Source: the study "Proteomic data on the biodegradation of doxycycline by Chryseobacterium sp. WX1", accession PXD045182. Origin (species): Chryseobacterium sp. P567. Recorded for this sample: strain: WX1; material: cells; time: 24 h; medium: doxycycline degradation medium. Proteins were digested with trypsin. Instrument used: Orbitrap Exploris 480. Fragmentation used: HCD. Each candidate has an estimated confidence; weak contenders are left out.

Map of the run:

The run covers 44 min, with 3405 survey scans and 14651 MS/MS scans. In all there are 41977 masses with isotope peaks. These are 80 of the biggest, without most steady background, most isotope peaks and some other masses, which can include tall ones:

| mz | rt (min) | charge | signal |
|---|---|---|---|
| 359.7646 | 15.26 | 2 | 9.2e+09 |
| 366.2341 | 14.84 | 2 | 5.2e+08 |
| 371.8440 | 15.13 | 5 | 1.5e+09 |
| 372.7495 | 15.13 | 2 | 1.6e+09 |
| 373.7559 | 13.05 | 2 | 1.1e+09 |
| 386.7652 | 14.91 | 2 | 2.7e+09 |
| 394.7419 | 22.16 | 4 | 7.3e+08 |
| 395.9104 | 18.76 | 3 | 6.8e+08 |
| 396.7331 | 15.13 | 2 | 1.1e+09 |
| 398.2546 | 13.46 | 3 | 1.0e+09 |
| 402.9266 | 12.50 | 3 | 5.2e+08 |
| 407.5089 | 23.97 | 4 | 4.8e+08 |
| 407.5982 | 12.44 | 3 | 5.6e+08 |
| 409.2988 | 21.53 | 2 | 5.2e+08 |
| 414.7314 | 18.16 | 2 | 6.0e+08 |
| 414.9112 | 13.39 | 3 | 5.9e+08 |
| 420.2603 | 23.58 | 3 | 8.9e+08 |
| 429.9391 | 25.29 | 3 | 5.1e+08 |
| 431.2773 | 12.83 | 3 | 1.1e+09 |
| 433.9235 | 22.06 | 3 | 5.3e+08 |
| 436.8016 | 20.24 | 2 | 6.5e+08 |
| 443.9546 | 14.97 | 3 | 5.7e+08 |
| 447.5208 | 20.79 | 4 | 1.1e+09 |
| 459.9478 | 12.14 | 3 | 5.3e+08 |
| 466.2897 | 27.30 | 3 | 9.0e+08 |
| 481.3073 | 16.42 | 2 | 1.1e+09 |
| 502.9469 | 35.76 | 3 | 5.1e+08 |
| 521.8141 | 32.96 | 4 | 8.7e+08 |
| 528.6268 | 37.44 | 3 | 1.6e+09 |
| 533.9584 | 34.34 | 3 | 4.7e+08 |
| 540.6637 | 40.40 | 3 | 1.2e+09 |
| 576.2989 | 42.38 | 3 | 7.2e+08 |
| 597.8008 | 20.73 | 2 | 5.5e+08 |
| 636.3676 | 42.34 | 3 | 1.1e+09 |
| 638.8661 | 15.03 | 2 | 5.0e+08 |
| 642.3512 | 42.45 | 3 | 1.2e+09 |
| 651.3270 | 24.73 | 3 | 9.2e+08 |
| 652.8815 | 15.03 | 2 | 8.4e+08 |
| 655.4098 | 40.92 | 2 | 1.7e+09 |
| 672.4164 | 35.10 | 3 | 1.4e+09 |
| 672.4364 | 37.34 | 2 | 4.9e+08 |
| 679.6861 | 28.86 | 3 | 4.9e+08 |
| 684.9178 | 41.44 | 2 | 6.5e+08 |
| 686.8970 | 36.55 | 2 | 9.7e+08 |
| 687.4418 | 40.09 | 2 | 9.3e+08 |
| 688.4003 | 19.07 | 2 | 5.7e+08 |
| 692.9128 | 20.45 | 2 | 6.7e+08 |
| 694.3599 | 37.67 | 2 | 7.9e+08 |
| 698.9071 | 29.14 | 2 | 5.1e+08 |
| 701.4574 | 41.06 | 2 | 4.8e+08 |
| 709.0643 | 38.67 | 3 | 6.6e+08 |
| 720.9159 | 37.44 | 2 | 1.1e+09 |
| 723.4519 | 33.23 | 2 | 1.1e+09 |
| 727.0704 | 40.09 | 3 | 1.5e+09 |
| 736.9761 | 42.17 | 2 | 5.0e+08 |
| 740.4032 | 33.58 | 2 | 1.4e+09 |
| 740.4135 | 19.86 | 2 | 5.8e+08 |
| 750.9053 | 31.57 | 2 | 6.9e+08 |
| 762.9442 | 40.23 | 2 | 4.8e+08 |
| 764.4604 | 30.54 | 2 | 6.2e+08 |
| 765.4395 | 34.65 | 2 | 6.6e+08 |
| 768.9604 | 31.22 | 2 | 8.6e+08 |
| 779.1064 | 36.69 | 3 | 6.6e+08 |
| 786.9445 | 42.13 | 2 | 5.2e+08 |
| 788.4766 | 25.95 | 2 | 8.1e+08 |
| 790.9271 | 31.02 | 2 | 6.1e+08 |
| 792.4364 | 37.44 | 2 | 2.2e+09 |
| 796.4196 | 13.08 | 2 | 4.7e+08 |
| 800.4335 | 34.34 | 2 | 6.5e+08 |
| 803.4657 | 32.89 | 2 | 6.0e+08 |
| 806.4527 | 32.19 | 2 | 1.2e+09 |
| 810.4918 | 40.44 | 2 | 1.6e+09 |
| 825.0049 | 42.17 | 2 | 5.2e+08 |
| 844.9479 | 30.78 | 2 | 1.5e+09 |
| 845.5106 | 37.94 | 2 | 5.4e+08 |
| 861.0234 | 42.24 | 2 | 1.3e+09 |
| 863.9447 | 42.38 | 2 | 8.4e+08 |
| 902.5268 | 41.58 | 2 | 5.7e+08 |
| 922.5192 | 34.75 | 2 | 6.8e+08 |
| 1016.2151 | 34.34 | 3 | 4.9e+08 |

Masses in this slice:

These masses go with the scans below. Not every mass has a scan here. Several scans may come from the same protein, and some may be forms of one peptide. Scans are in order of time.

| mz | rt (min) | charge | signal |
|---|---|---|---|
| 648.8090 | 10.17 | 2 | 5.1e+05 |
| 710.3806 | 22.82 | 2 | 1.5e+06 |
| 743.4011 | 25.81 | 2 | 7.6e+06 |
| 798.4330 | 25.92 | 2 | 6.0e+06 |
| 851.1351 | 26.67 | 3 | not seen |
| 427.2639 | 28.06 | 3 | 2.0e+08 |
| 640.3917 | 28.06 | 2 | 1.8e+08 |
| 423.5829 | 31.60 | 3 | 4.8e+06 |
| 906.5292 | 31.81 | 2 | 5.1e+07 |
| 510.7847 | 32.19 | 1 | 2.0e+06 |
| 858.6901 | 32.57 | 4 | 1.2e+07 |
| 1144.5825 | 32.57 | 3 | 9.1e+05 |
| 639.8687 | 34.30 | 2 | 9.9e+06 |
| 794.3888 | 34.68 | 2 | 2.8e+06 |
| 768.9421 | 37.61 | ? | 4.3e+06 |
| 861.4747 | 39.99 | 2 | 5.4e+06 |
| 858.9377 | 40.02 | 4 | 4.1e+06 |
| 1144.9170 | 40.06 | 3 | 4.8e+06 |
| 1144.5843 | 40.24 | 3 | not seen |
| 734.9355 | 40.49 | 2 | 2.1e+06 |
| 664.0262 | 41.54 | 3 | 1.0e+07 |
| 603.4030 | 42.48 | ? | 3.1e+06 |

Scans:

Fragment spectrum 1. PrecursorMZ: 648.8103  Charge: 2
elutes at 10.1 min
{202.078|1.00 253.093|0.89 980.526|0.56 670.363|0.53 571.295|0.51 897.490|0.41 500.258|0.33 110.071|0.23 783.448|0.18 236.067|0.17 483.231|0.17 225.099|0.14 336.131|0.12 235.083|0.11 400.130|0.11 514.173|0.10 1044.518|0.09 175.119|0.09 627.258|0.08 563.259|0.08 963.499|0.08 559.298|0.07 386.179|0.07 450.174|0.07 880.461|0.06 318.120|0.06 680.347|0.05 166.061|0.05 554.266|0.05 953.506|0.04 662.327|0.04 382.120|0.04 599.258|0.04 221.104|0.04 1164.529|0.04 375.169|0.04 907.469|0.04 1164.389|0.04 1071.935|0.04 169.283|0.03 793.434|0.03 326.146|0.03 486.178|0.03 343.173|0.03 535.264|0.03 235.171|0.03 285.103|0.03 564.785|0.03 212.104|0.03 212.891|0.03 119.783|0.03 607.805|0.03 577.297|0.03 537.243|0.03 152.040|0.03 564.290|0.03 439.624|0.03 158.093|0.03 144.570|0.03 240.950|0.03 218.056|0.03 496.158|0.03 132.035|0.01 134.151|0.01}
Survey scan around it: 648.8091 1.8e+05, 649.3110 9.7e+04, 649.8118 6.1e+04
Peak annotations: 175.12: y1 +R, 500.26: y4 +PNN, 571.30: y5 +A, 670.36: y6 +V, 783.45: y7 +L, 897.49: y8 +N, 1044.52: y9 +M(+15.99), 253.09: b2 +DH, 400.13: b3 +M(+15.99), 514.17: b4 +N, 627.26: b5 +L, 158.09: y1-NH3, 386.18: y3-NH3, 483.23: y4-NH3, 554.27: y5-NH3, 880.46: y8-NH3, 980.53: y9-CH4SO, 235.08: b2-H2O, 336.13: b3-CH4SO, 382.12: b3-H2O, 450.17: b4-CH4SO, 496.16: b4-H2O, 563.26: b5-CH4SO, 662.33: b6-CH4SO, 225.10: a2, 486.18: a4, 599.26: a5, 212.10: int PN, 285.10: int HM(+15.99), 326.15: int PNN, 375.17: int M(+15.99)NL, 110.07: Imm-H
Peptide candidates:
- DHM(+15.99)NLVAPNNR	confident

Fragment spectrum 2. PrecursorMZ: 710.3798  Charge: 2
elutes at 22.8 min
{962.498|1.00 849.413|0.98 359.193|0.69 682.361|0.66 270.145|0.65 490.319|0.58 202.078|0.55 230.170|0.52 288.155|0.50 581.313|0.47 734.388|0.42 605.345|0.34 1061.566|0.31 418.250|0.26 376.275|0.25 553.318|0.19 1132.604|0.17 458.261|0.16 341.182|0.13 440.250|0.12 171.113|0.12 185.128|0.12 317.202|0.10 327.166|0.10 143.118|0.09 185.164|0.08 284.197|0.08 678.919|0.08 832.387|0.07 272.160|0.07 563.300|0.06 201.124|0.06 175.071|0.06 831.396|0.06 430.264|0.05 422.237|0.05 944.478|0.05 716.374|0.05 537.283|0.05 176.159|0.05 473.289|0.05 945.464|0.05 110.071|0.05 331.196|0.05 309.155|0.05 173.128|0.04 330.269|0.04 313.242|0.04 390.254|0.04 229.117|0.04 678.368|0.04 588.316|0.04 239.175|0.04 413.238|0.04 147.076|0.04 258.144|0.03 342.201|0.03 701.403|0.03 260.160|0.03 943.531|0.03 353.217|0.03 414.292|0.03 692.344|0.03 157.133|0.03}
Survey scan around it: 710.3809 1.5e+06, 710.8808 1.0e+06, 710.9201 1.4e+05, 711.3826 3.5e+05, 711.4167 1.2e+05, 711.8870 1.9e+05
Peak annotations: 376.28: y1 +K(+229.16), 490.32: y2 +N, 605.35: y3 +D, 734.39: y4 +E, 849.41: y5 +D, 962.50: y6 +I, 1061.57: y7 +V, 1132.60: y8 +A, 175.07: b2 +SS, 288.16: b3 +I, 359.19: b4 +A, 458.26: b5 +V, 473.29: y2-NH3, 588.32: y3-NH3, 716.37: y4-H2O, 831.40: y5-H2O, 832.39: y5-NH3, 945.46: y6-NH3, 270.15: b3-H2O, 341.18: b4-H2O, 440.25: b5-H2O, 147.08: a2, 260.16: a3, 331.20: a4, 430.26: a5, 143.12: int AV-CO, 157.13: int IA-CO, 171.11: int AV, 173.13: int SI-CO, 185.13: int IA, 201.12: int SI, 229.12: int ID, 272.16: int SIA, 284.20: int IAV, 230.17: intact tag
Peptide candidates:
- SSIAVIDEDNK(+229.16)	confident

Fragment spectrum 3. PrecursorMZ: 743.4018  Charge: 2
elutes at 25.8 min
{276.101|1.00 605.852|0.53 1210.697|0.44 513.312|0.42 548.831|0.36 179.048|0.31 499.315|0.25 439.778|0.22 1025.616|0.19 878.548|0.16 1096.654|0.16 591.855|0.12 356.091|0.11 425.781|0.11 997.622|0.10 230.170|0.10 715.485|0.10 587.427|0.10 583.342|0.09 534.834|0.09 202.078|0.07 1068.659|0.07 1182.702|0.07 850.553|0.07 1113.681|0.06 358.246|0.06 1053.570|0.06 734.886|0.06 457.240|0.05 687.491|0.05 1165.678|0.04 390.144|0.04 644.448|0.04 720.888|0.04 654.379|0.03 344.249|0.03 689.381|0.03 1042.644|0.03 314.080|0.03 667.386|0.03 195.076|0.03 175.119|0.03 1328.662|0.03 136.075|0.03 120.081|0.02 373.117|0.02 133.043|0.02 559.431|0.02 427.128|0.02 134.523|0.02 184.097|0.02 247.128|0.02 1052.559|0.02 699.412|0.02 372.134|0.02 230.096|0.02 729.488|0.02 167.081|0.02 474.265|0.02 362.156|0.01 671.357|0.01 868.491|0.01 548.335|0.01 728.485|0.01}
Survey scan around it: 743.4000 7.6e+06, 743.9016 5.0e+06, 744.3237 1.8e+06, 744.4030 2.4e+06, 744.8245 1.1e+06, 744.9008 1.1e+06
Peak annotations: 179.05: y1 +C(+57.02), 276.10: y2 +P, 390.14: y3 +N, 587.43: b1 +(+229.16)-K(+229.16), 644.45: b2 +G, 715.49: b3 +A, 878.55: b4 +Y, 439.78: b4^2, 1025.62: b5 +F, 513.31: b5^2, 1096.65: b6 +A, 548.83: b6^2, 1210.70: b7 +N, 605.85: b7^2, 654.38: b8^2 +P, 372.13: y3-H2O, 373.12: y3-NH3, 559.43: a1, 687.49: a3, 850.55: a4, 997.62: a5, 1068.66: a6, 1182.70: a7, 734.89: p-NH3^2, 120.08: Imm-F, 133.04: Imm-C(cam), 136.08: Imm-Y, 230.17: intact tag
Peptide candidates:
- (+229.16)-K(+229.16)GAYFANPC(+57.02)	confident

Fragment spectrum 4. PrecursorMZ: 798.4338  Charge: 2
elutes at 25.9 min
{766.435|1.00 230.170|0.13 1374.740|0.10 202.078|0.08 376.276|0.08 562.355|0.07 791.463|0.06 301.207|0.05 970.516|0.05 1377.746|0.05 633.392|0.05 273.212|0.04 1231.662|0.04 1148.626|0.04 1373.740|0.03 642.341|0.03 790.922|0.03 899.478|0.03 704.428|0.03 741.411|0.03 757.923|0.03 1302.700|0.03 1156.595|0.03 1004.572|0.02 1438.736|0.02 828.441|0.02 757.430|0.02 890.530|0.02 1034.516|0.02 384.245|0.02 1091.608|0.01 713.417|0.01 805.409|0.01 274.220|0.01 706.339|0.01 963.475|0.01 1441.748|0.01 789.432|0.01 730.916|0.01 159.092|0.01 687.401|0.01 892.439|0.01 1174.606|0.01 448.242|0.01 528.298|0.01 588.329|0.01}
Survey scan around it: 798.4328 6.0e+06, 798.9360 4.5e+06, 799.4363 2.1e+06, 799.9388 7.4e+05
Peak annotations: 376.28: y1 +K(+229.16), 562.36: y2 +W, 633.39: y3 +A, 704.43: y4 +A, 791.46: y5 +S, 890.53: y6 +V, 1004.57: y7 +N, 1091.61: y8 +S, 1148.63: y9 +G, 301.21: b1 +(+229.16)-A, 448.24: b2 +M(+15.99), 706.34: b5 +GSN, 805.41: b6 +V, 892.44: b7 +S, 963.48: b8 +A, 1034.52: b9 +A, 687.40: y4-NH3, 1231.66: y10-CH4SO, 384.25: b2-CH4SO, 528.30: b4-CH4SO, 642.34: b5-CH4SO, 741.41: b6-CH4SO, 828.44: b7-CH4SO, 899.48: b8-CH4SO, 970.52: b9-CH4SO, 1156.60: b10-CH4SO, 273.21: a1, 766.44: p-CH4SO^2, 789.43: p-H2O^2, 159.09: Imm-W, 230.17: intact tag
Peptide candidates:
- (+229.16)-AM(+15.99)GSNVSAAWK(+229.16)	confident

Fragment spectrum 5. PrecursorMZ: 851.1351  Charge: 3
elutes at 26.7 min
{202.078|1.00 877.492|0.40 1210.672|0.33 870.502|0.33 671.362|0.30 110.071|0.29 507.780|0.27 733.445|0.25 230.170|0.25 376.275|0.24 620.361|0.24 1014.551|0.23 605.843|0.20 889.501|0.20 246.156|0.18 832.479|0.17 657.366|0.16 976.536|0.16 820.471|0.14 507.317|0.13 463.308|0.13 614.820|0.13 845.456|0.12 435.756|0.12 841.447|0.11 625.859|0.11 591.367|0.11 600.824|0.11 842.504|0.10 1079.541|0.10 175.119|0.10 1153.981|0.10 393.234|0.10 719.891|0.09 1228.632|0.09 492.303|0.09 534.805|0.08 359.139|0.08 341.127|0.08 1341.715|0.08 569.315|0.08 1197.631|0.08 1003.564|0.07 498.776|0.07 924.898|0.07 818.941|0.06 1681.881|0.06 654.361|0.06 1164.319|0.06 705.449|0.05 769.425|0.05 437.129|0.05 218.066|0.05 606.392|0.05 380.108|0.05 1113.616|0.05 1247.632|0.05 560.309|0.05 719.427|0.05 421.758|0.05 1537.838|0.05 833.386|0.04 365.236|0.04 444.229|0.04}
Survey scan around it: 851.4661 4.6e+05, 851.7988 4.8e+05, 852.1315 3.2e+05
Peak annotations: 376.28: y1 +K(+229.16), 463.31: y2 +S, 591.37: y3 +Q, 719.43: y4 +Q, 820.47: y5 +T, 877.49: y6 +G, 1014.55: y7 +H, 507.78: y7^2, 1113.62: y8 +V, 1210.67: y9 +P, 605.84: y9^2, 1681.88: y13, 841.45: y13^2, 393.23: b1 +(+229.16)-Y, 492.30: b2 +V, 620.36: b3 +Q, 733.45: b4 +I, 870.50: b5 +H, 435.76: b5^2, 534.81: b7^2 +PT, 1228.63: b8 +C(+57.02), 614.82: b8^2, 1341.72: b9 +I, 671.36: b9^2, 719.89: b10^2 +P, 1537.84: b11 +V, 769.43: b11^2, 498.78: y7-H2O^2, 365.24: a1, 705.45: a4, 842.50: a5, 845.46: p-NH3^3, 341.13: int PTC(+57.02)-H2O, 359.14: int PTC(+57.02), 110.07: Imm-H, 230.17: intact tag
Peptide candidates:
- (+229.16)-YVQIHPTC(+57.02)IPVHGTQQSK(+229.16)	confident

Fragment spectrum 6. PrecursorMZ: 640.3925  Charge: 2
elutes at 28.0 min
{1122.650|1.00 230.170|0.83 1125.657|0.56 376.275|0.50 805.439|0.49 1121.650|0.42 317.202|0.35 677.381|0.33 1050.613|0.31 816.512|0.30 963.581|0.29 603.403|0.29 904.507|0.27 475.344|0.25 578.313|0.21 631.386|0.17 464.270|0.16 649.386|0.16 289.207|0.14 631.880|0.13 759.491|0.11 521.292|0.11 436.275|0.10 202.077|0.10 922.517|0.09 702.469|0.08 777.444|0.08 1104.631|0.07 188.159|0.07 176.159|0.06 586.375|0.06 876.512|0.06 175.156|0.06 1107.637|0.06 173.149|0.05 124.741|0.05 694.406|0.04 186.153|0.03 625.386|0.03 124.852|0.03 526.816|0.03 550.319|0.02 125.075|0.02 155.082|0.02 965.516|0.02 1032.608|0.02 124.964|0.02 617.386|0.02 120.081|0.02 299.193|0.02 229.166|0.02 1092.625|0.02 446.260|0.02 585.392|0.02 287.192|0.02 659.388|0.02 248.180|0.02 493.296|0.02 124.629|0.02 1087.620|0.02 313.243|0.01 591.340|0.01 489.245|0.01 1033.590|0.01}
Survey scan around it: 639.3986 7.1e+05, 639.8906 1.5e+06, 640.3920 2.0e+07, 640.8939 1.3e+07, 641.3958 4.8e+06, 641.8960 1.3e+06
Peak annotations: 376.28: y1 +K(+229.16), 475.34: y2 +V, 603.40: y3 +Q, 702.47: y4 +V, 759.49: y5 +G, 816.51: y6 +G, 963.58: y7 +F, 317.20: b1 +(+229.16)-S, 464.27: b2 +F, 521.29: b3 +G, 578.31: b4 +G, 677.38: b5 +V, 805.44: b6 +Q, 904.51: b7 +V, 585.39: y3-H2O, 586.38: y3-NH3, 446.26: b2-H2O, 289.21: a1, 436.28: a2, 493.30: a3, 550.32: a4, 649.39: a5, 777.44: a6, 876.51: a7, 631.39: p-H2O^2, 631.88: p-NH3^2, 120.08: Imm-F, 230.17: intact tag
Peptide candidates:
- (+229.16)-SFGGVQVK(+229.16)	confident

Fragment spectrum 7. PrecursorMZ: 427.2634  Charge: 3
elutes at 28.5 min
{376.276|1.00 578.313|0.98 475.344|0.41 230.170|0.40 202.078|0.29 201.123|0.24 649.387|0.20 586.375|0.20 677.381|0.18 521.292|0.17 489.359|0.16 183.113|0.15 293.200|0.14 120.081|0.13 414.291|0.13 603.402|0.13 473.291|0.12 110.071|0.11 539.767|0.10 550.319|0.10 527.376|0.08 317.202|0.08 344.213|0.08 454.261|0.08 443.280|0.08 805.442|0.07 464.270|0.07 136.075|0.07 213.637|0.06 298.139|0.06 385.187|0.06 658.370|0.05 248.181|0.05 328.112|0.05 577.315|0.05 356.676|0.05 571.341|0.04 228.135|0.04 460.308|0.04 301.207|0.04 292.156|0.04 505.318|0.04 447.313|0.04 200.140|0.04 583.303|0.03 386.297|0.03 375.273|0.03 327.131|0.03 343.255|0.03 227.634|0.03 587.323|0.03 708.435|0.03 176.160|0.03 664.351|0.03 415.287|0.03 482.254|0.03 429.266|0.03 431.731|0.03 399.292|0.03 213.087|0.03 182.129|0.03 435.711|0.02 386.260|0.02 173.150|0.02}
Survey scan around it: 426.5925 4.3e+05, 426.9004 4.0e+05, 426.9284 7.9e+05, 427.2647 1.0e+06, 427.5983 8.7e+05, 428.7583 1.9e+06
Same neutral mass as scan 6, at another charge. The peaks in common include that scan's b2, b3, b4, b5, b6, y1, y2 and y3.
Peak annotations: 376.28: y1 +K(+229.16), 475.34: y2 +V, 603.40: y3 +Q, 317.20: b1 +(+229.16)-S, 464.27: b2 +F, 521.29: b3 +G, 578.31: b4 +G, 677.38: b5 +V, 805.44: b6 +Q, 586.38: y3-NH3, 550.32: a4, 649.39: a5, 200.14: int VQ-CO, 228.14: int VQ, 120.08: Imm-F, 230.17: intact tag
Peptide candidates:
- (+229.16)-SFGGVQVK(+229.16)	confident

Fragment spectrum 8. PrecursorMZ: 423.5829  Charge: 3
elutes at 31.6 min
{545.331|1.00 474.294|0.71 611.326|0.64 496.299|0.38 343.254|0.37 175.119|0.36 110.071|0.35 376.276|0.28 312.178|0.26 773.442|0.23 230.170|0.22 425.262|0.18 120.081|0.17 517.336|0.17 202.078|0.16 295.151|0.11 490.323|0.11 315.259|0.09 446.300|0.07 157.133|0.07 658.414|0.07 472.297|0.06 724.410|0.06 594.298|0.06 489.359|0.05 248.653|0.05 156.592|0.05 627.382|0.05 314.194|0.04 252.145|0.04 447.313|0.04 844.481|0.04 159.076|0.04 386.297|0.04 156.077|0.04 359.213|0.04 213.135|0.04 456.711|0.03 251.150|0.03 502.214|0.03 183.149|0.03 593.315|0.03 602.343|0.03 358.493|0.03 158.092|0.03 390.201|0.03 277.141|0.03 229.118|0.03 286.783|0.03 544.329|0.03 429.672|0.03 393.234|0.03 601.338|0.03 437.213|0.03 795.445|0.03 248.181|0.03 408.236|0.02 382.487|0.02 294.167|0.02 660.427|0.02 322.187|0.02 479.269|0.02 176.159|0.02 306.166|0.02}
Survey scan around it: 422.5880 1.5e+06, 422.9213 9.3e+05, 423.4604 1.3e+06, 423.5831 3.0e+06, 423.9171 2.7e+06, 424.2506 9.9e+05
Peak annotations: 175.12: y1 +R, 312.18: y2 +H, 156.59: y2^2, 425.26: y3 +L, 213.14: y3^2, 496.30: y4 +A, 248.65: y4^2, 611.33: y5 +D, 306.17: y5^2, 724.41: y6 +I, 795.45: y7 +A, 343.25: b1 +(+229.16)-L, 474.29: b2 +M, 545.33: b3 +A, 658.41: b4 +I, 773.44: b5 +D, 844.48: b6 +A, 158.09: y1-NH3, 294.17: y2-H2O, 295.15: y2-NH3, 408.24: y3-NH3, 479.27: y4-NH3, 593.32: y5-H2O, 594.30: y5-NH3, 315.26: a1, 446.30: a2, 517.34: a3, 229.12: int ID, 251.15: int LH, 322.19: int ALH, 437.21: int DALH, 110.07: Imm-H, 230.17: intact tag
Peptide candidates:
- (+229.16)-LMAIDALHR	confident

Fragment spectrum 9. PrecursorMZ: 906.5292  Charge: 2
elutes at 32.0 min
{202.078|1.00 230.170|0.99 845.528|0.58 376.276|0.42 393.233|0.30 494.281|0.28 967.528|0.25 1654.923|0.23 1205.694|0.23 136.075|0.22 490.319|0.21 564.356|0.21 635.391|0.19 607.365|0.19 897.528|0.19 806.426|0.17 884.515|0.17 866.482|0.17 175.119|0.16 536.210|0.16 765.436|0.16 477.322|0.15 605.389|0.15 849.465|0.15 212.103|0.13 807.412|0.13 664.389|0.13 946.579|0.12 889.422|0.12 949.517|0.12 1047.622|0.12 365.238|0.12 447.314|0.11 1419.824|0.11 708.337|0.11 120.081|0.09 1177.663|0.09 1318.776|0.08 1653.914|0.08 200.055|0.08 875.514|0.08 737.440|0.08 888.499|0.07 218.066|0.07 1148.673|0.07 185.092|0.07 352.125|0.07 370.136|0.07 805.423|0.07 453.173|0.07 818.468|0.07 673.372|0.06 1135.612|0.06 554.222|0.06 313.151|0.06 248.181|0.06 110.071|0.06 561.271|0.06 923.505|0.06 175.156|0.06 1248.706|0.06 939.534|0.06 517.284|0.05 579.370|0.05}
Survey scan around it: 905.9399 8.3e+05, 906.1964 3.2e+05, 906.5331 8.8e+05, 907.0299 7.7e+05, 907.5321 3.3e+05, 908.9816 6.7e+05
Peak annotations: 376.28: y1 +K(+229.16), 477.32: y2 +T, 564.36: y3 +S, 635.39: y4 +A, 845.53: y6 +PL, 946.58: y7 +T, 1047.62: y8 +T, 1148.67: y9 +T, 1205.69: y10 +G, 1318.78: y11 +L, 1419.82: y12 +T, 393.23: b1 +(+229.16)-Y, 494.28: b2 +T, 607.37: b3 +L, 664.39: b4 +G, 765.44: b5 +T, 866.48: b6 +T, 967.53: b7 +T, 1177.66: b9 +PL, 1248.71: b10 +A, 949.52: b7-H2O, 365.24: a1, 579.37: a3, 737.44: a5, 939.53: a7, 897.53: p-H2O^2, 136.08: Imm-Y, 230.17: intact tag
Peptide candidates:
- (+229.16)-YTLGTTTPLASTK(+229.16)	confident

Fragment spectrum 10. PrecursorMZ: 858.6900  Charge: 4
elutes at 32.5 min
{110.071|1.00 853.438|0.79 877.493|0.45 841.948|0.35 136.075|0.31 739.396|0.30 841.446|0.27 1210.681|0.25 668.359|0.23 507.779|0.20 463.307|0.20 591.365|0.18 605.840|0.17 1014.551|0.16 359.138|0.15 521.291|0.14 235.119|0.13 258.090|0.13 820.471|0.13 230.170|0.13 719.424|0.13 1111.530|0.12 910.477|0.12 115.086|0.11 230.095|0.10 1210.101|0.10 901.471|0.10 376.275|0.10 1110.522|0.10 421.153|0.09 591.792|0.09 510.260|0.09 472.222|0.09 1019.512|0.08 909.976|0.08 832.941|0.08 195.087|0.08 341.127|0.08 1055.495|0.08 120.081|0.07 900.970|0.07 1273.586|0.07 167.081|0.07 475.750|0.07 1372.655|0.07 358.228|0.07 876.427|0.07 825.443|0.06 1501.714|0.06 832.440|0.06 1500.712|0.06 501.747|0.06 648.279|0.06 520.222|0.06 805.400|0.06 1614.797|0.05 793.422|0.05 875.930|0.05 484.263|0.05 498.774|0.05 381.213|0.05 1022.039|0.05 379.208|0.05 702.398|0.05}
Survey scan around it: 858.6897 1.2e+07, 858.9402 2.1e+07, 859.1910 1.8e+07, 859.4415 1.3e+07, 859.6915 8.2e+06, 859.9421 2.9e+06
Compared with scan 5, the neutral mass is about 880.35 Da heavier. Recurring here: that scan's y4, y5, y6, y7, y7^2, y9, y9^2 and y13^2. Shifted by that mass, divided by the ion's charge: that scan's b1 to 1273.59 (b9 here), b2 to 1372.66 (b10 here), b3 to 1500.71 (b11 here), b5^2 to 875.93 (b13^2 here), b9^2 to 1111.53 (b17^2 here).
Peak annotations: 376.28: y1 +K(+229.16), 463.31: y2 +S, 591.37: y3 +Q, 719.42: y4 +Q, 820.47: y5 +T, 877.49: y6 +G, 1014.55: y7 +H, 507.78: y7^2, 1210.68: y9 +PV, 605.84: y9^2, 841.45: y13^2, 909.98: y14^2 +H, 358.23: b2 +(+229.16)-GA, 521.29: b3 +Y, 668.36: b4 +F, 739.40: b5 +A, 853.44: b6 +N, 1110.52: b8 +PC(+57.02), 1273.59: b9 +Y, 1372.66: b10 +V, 1500.71: b11 +Q, 875.93: b13^2 +IH, 1111.53: b17^2, 702.40: y4-NH3, 498.77: y7-H2O^2, 832.44: y13-H2O^2, 832.94: y13-NH3^2, 900.97: y14-H2O^2, 901.47: y14-NH3^2, 1022.04: y16-NH3^2, 825.44: a6, 195.09: int HG, 230.10: int PC(+57.02)-CO, 235.12: int HP, 258.09: int PC(+57.02), 341.13: int PTC(+57.02)-H2O, 359.14: int PTC(+57.02), 379.21: int QIH, 421.15: int PC(+57.02)Y, 472.22: int PTC(+57.02)I, 520.22: int PC(+57.02)YV, 648.28: int PC(+57.02)YVQ, 110.07: Imm-H, 120.08: Imm-F, 136.08: Imm-Y, 230.17: intact tag, 841.95: y13^2 M+1, 876.43: b13^2 M+1, 910.48: y14^2 M+1, 1501.71: b11 M+1
Peptide candidates:
- (+229.16)-GAYFANPC(+57.02)YVQIHPTC(+57.02)IPVHGTQQSK(+229.16)	confident

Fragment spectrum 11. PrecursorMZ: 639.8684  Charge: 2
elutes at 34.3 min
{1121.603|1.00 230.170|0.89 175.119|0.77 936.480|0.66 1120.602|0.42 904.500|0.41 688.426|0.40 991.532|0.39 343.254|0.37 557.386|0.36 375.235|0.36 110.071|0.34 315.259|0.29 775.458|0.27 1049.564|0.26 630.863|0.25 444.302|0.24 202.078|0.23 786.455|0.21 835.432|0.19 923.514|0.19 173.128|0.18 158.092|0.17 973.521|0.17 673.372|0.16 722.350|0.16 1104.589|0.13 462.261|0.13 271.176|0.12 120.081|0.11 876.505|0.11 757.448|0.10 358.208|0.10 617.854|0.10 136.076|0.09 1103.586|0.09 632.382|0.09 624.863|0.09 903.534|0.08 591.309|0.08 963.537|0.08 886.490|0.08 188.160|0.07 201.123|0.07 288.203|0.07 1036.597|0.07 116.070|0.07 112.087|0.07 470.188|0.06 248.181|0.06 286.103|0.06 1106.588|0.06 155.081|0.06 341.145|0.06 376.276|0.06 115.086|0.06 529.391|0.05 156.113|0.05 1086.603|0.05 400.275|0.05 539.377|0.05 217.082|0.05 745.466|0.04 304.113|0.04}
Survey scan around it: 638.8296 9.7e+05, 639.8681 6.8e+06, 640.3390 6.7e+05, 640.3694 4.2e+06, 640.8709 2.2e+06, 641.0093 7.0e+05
Peak annotations: 175.12: y1 +R, 288.20: y2 +L, 375.24: y3 +S, 591.31: y5 +SE, 722.35: y6 +M, 835.43: y7 +L, 936.48: y8 +T, 343.25: b1 +(+229.16)-L, 444.30: b2 +T, 557.39: b3 +L, 688.43: b4 +M, 775.46: b5 +S, 904.50: b6 +E, 991.53: b7 +S, 158.09: y1-NH3, 271.18: y2-NH3, 358.21: y3-NH3, 539.38: b3-H2O, 757.45: b5-H2O, 886.49: b6-H2O, 973.52: b7-H2O, 1086.60: b8-H2O, 315.26: a1, 529.39: a3, 876.51: a6, 963.54: a7, 630.86: p-H2O^2, 173.13: int SL-CO, 201.12: int SL, 217.08: int SE, 286.10: int SES-H2O, 304.11: int SES, 112.09: Imm-R-NH3, 230.17: intact tag
Peptide candidates:
- (+229.16)-LTLMSESLR	confident

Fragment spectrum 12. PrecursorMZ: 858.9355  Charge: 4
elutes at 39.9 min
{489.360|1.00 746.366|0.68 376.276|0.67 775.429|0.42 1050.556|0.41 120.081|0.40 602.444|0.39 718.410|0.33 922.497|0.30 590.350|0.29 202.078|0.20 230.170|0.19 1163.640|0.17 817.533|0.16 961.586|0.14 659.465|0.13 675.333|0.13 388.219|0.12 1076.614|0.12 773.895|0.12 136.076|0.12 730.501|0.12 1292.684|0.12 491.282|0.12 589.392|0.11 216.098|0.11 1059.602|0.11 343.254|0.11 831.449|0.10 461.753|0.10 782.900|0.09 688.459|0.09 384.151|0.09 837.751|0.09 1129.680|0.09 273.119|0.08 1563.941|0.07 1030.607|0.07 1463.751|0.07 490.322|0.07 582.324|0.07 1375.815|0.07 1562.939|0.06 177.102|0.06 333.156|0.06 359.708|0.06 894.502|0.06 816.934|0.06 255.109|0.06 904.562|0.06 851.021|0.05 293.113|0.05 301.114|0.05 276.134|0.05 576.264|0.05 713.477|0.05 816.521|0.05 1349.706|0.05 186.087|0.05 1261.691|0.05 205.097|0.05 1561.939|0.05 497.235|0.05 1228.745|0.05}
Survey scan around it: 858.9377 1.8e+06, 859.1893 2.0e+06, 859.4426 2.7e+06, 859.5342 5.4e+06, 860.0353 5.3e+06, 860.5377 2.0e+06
Peak annotations: 376.28: y1 +K(+229.16), 489.36: y2 +L, 602.44: y3 +I, 730.50: y4 +Q, 817.53: y5 +S, 904.56: y6 +S, 961.59: y7 +G, 1076.61: y8 +N(+0.98), 1261.69: y10 +GQ, 491.28: b2 +(+229.16)-NF, 590.35: b3 +V, 718.41: b4 +Q, 775.43: b5 +G, 922.50: b6 +F, 1050.56: b7 +Q, 1163.64: b8 +I, 1292.68: b9 +E, 1349.71: b10 +G, 1463.75: b11 +N, 713.48: y4-NH3, 894.50: a6, 177.10: int GF-CO, 186.09: int QG, 205.10: int GF, 216.10: int NT, 255.11: int GNT-H2O, 273.12: int GNT, 276.13: int FQ, 293.11: int YE, 301.11: int EGN, 333.16: int QGF, 120.08: Imm-F, 136.08: Imm-Y, 230.17: intact tag
Peptide candidates:
- (+229.16)-NFVQGFQIEGNTIYESDGQN(+0.98)GSSQILK(+229.16)	confident

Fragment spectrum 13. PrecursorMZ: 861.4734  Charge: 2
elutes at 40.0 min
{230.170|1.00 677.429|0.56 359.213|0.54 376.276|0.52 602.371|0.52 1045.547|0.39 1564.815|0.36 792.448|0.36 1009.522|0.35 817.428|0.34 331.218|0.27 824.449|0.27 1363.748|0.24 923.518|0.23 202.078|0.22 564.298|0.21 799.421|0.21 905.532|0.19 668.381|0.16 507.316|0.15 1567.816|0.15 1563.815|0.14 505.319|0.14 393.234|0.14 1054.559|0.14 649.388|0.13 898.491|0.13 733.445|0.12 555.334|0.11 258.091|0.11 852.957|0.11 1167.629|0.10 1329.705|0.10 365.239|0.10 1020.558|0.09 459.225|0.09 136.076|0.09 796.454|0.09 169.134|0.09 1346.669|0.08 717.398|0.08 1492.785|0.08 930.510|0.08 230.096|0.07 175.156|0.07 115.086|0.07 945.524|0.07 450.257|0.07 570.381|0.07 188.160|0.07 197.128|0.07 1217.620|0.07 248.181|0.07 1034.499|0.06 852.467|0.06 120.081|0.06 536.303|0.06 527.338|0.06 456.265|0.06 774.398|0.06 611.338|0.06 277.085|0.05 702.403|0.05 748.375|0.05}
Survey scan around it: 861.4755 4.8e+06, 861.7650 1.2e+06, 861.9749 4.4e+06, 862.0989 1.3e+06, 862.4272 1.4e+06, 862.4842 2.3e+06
Peak annotations: 376.28: y1 +K(+229.16), 505.32: y2 +E, 668.38: y3 +Y, 799.42: y4 +M, 898.49: y5 +V, 1329.71: y9, 393.23: b1 +(+229.16)-Y, 450.26: b2 +G, 564.30: b3 +N, 824.45: b5 +LF, 923.52: b6 +V, 1054.56: b7 +M, 1217.62: b8 +Y, 1346.67: b9 +E, 365.24: a1, 536.30: a3, 796.45: a5, 852.47: p-H2O^2, 852.96: p-NH3^2, 120.08: Imm-F, 136.08: Imm-Y, 230.17: intact tag
Peptide candidates:
- (+229.16)-YGNLFVMYEK(+229.16)	confident

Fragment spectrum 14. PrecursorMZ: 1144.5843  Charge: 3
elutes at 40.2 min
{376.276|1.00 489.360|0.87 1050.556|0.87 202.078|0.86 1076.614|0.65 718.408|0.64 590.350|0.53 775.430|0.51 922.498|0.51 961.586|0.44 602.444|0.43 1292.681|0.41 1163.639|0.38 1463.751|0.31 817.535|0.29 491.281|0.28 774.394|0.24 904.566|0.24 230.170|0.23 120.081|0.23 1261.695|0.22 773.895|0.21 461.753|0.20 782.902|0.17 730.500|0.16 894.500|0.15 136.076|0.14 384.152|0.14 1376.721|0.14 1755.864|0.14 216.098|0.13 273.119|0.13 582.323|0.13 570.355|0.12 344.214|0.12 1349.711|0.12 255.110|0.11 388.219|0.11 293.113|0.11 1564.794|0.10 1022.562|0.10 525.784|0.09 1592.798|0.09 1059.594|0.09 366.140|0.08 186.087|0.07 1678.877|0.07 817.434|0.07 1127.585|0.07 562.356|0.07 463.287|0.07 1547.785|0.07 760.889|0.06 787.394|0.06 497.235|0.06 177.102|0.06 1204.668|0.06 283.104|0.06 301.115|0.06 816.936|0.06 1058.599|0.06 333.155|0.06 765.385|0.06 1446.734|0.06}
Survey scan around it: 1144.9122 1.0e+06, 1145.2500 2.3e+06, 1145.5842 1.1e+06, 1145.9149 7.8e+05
Against scan 12, this peptide measures about 0.98 Da lighter. Shared peaks include scan 12's b11, y1, y2, y3, y4, y5, y6 and y7.
Peak annotations: 376.28: y1 +K(+229.16), 489.36: y2 +L, 602.44: y3 +I, 730.50: y4 +Q, 817.54: y5 +S, 904.57: y6 +S, 961.59: y7 +G, 344.21: b1 +(+229.16)-N, 491.28: b2 +F, 590.35: b3 +V, 718.41: b4 +Q, 775.43: b5 +G, 922.50: b6 +F, 1050.56: b7 +Q, 1163.64: b8 +I, 1292.68: b9 +E, 1349.71: b10 +G, 1463.75: b11 +N, 1564.79: b12 +T, 1058.60: y8-NH3, 463.29: a2, 562.36: a3, 894.50: a6, 1022.56: a7, 186.09: int QG, 216.10: int NT, 255.11: int GNT-H2O, 273.12: int GNT, 283.10: int EGN-H2O, 293.11: int YE, 301.12: int EGN, 333.16: int QGF, 120.08: Imm-F, 136.08: Imm-Y, 230.17: intact tag
Peptide candidates:
- (+229.16)-NFVQGFQIEGNTIYESDGQNGSSQILK(+229.16)	confident

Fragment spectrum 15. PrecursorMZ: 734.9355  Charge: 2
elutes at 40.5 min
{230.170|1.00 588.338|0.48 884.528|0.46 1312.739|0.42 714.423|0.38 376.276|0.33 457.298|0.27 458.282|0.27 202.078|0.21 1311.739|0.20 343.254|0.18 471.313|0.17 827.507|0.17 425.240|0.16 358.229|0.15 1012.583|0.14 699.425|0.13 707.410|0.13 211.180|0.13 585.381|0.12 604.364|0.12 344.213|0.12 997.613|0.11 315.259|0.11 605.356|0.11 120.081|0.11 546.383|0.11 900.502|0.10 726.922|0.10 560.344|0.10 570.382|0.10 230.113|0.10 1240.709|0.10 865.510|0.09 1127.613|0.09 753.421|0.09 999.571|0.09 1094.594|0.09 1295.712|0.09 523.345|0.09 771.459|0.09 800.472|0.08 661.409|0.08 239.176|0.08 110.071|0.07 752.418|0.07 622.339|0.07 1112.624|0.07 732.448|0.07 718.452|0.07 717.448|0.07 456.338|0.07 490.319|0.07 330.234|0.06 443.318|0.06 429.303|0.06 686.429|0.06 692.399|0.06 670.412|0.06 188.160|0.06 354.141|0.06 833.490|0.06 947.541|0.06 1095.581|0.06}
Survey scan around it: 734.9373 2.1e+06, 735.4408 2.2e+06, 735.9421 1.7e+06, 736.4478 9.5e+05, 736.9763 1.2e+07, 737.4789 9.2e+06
Peak annotations: 376.28: y1 +K(+229.16), 490.32: y2 +N, 604.36: y3 +N, 717.45: y4 +L, 343.25: b1 +(+229.16)-I, 458.28: b2 +D, 605.36: b3 +F, 752.42: b4 +F, 865.51: b5 +L, 315.26: a1, 120.08: Imm-F, 230.17: intact tag
Peptide candidates:
- (+229.16)-IDFFLNNK(+229.16)	fairly confident

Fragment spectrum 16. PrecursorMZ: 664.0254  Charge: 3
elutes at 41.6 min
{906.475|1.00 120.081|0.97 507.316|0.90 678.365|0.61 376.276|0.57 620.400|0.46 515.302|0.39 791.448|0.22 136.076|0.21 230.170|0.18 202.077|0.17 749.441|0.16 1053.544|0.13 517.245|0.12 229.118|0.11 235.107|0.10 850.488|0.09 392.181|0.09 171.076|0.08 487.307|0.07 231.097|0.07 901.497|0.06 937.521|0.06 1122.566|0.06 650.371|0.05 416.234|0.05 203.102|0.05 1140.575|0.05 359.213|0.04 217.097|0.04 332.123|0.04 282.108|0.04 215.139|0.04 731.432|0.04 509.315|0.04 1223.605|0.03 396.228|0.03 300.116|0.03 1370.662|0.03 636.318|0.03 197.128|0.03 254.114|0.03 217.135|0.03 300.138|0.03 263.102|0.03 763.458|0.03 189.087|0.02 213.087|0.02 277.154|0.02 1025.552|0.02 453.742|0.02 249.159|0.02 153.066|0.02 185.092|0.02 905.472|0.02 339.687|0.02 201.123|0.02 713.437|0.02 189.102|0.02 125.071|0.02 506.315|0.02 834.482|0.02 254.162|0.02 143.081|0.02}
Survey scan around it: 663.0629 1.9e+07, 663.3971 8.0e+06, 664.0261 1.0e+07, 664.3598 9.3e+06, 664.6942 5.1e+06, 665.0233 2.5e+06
Peak annotations: 376.28: y1 +K(+229.16), 507.32: y2 +M, 254.16: y2^2, 620.40: y3 +I, 749.44: y4 +E, 850.49: y5 +T, 937.52: y6 +S, 359.21: b1 +(+229.16)-E, 416.23: b2 +G, 515.30: b3 +V, 678.37: b4 +Y, 791.45: b5 +L, 906.48: b6 +D, 1053.54: b7 +F, 1140.58: b8 +S, 1370.66: b10 +TE, 731.43: y4-H2O, 1122.57: b8-H2O, 1223.61: b9-H2O, 487.31: a3, 650.37: a4, 763.46: a5, 1025.55: a7, 171.08: int ST-H2O, 189.09: int ST, 201.12: int LD-CO, 203.10: int TE-CO, 213.09: int TE-H2O, 217.10: int FS-H2O, 229.12: int LD, 231.10: int TE, 235.11: int FS, 249.16: int YL-CO, 263.10: int DF, 277.15: int YL, 392.18: int YLD, 120.08: Imm-F, 136.08: Imm-Y, 230.17: intact tag
Peptide candidates:
- (+229.16)-EGVYLDFSTEIMK(+229.16)	confident

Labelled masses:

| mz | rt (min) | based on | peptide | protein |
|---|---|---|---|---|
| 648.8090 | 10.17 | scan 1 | DHM(+15.99)NLVAPNNR | succinate dehydrogenase (A0A411DI48) |
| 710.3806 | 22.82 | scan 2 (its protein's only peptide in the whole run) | SSIAVIDEDNK(+229.16) | Glycine betaine/L-proline ABC transporter ATP-binding protein (A0A411DQ66) (rests on one peptide) |
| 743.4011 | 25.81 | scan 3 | (+229.16)-K(+229.16)GAYFANPC(+57.02) | succinate dehydrogenase (A0A411DI48) |
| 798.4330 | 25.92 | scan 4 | (+229.16)-AM(+15.99)GSNVSAAWK(+229.16) | succinate dehydrogenase (A0A411DI48) |
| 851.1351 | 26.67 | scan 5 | (+229.16)-YVQIHPTC(+57.02)IPVHGTQQSK(+229.16) | succinate dehydrogenase (A0A411DI48) |
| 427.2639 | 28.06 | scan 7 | (+229.16)-SFGGVQVK(+229.16) | succinate dehydrogenase (A0A411DI48) |
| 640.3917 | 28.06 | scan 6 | (+229.16)-SFGGVQVK(+229.16) | succinate dehydrogenase (A0A411DI48) |
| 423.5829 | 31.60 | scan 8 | (+229.16)-LMAIDALHR | succinate dehydrogenase (A0A411DI48) |
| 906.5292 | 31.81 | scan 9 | (+229.16)-YTLGTTTPLASTK(+229.16) | Glutamine cyclotransferase (A0A411DII5) |
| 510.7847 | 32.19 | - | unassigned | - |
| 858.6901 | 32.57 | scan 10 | (+229.16)-GAYFANPC(+57.02)YVQIHPTC(+57.02)IPVHGTQQSK(+229.16) | succinate dehydrogenase (A0A411DI48) |
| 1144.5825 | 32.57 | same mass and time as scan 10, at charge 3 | (+229.16)-GAYFANPC(+57.02)YVQIHPTC(+57.02)IPVHGTQQSK(+229.16) | succinate dehydrogenase (A0A411DI48) |
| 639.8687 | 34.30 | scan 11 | (+229.16)-LTLMSESLR | succinate dehydrogenase (A0A411DI48) |
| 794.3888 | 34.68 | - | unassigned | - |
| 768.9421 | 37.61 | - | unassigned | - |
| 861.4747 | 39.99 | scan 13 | (+229.16)-YGNLFVMYEK(+229.16) | succinate dehydrogenase (A0A411DI48) |
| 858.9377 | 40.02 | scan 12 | (+229.16)-NFVQGFQIEGNTIYESDGQN(+0.98)GSSQILK(+229.16) | Glutamine cyclotransferase (A0A411DII5) |
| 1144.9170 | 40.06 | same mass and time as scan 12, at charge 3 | (+229.16)-NFVQGFQIEGNTIYESDGQN(+0.98)GSSQILK(+229.16) | Glutamine cyclotransferase (A0A411DII5) |
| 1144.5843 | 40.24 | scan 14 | (+229.16)-NFVQGFQIEGNTIYESDGQNGSSQILK(+229.16) | Glutamine cyclotransferase (A0A411DII5) |
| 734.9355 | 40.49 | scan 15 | (+229.16)-IDFFLNNK(+229.16) | succinate dehydrogenase (A0A411DI48) (or a close relative) |
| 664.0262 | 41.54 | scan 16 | (+229.16)-EGVYLDFSTEIMK(+229.16) | succinate dehydrogenase (A0A411DI48) |
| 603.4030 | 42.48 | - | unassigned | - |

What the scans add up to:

- Scans 1, 3, 4, 5, 6, 7, 8, 10, 11, 13, 15 and 16: 11 peptides of succinate dehydrogenase (EU348_02085, A0A411DI48, Chryseobacterium indologenes). These scans cover residues 22-32, 147-154, 240-250, 254-289, 362-374, 405-414, 518-525 and 600-608 of its 670 residues. 1 of the peptides could also come from a close relative.
- Scans 9, 12 and 14: 2 peptides of Glutamine cyclotransferase (EU348_03015, A0A411DII5, Chryseobacterium indologenes). These scans cover residues 128-167 of its 340 residues.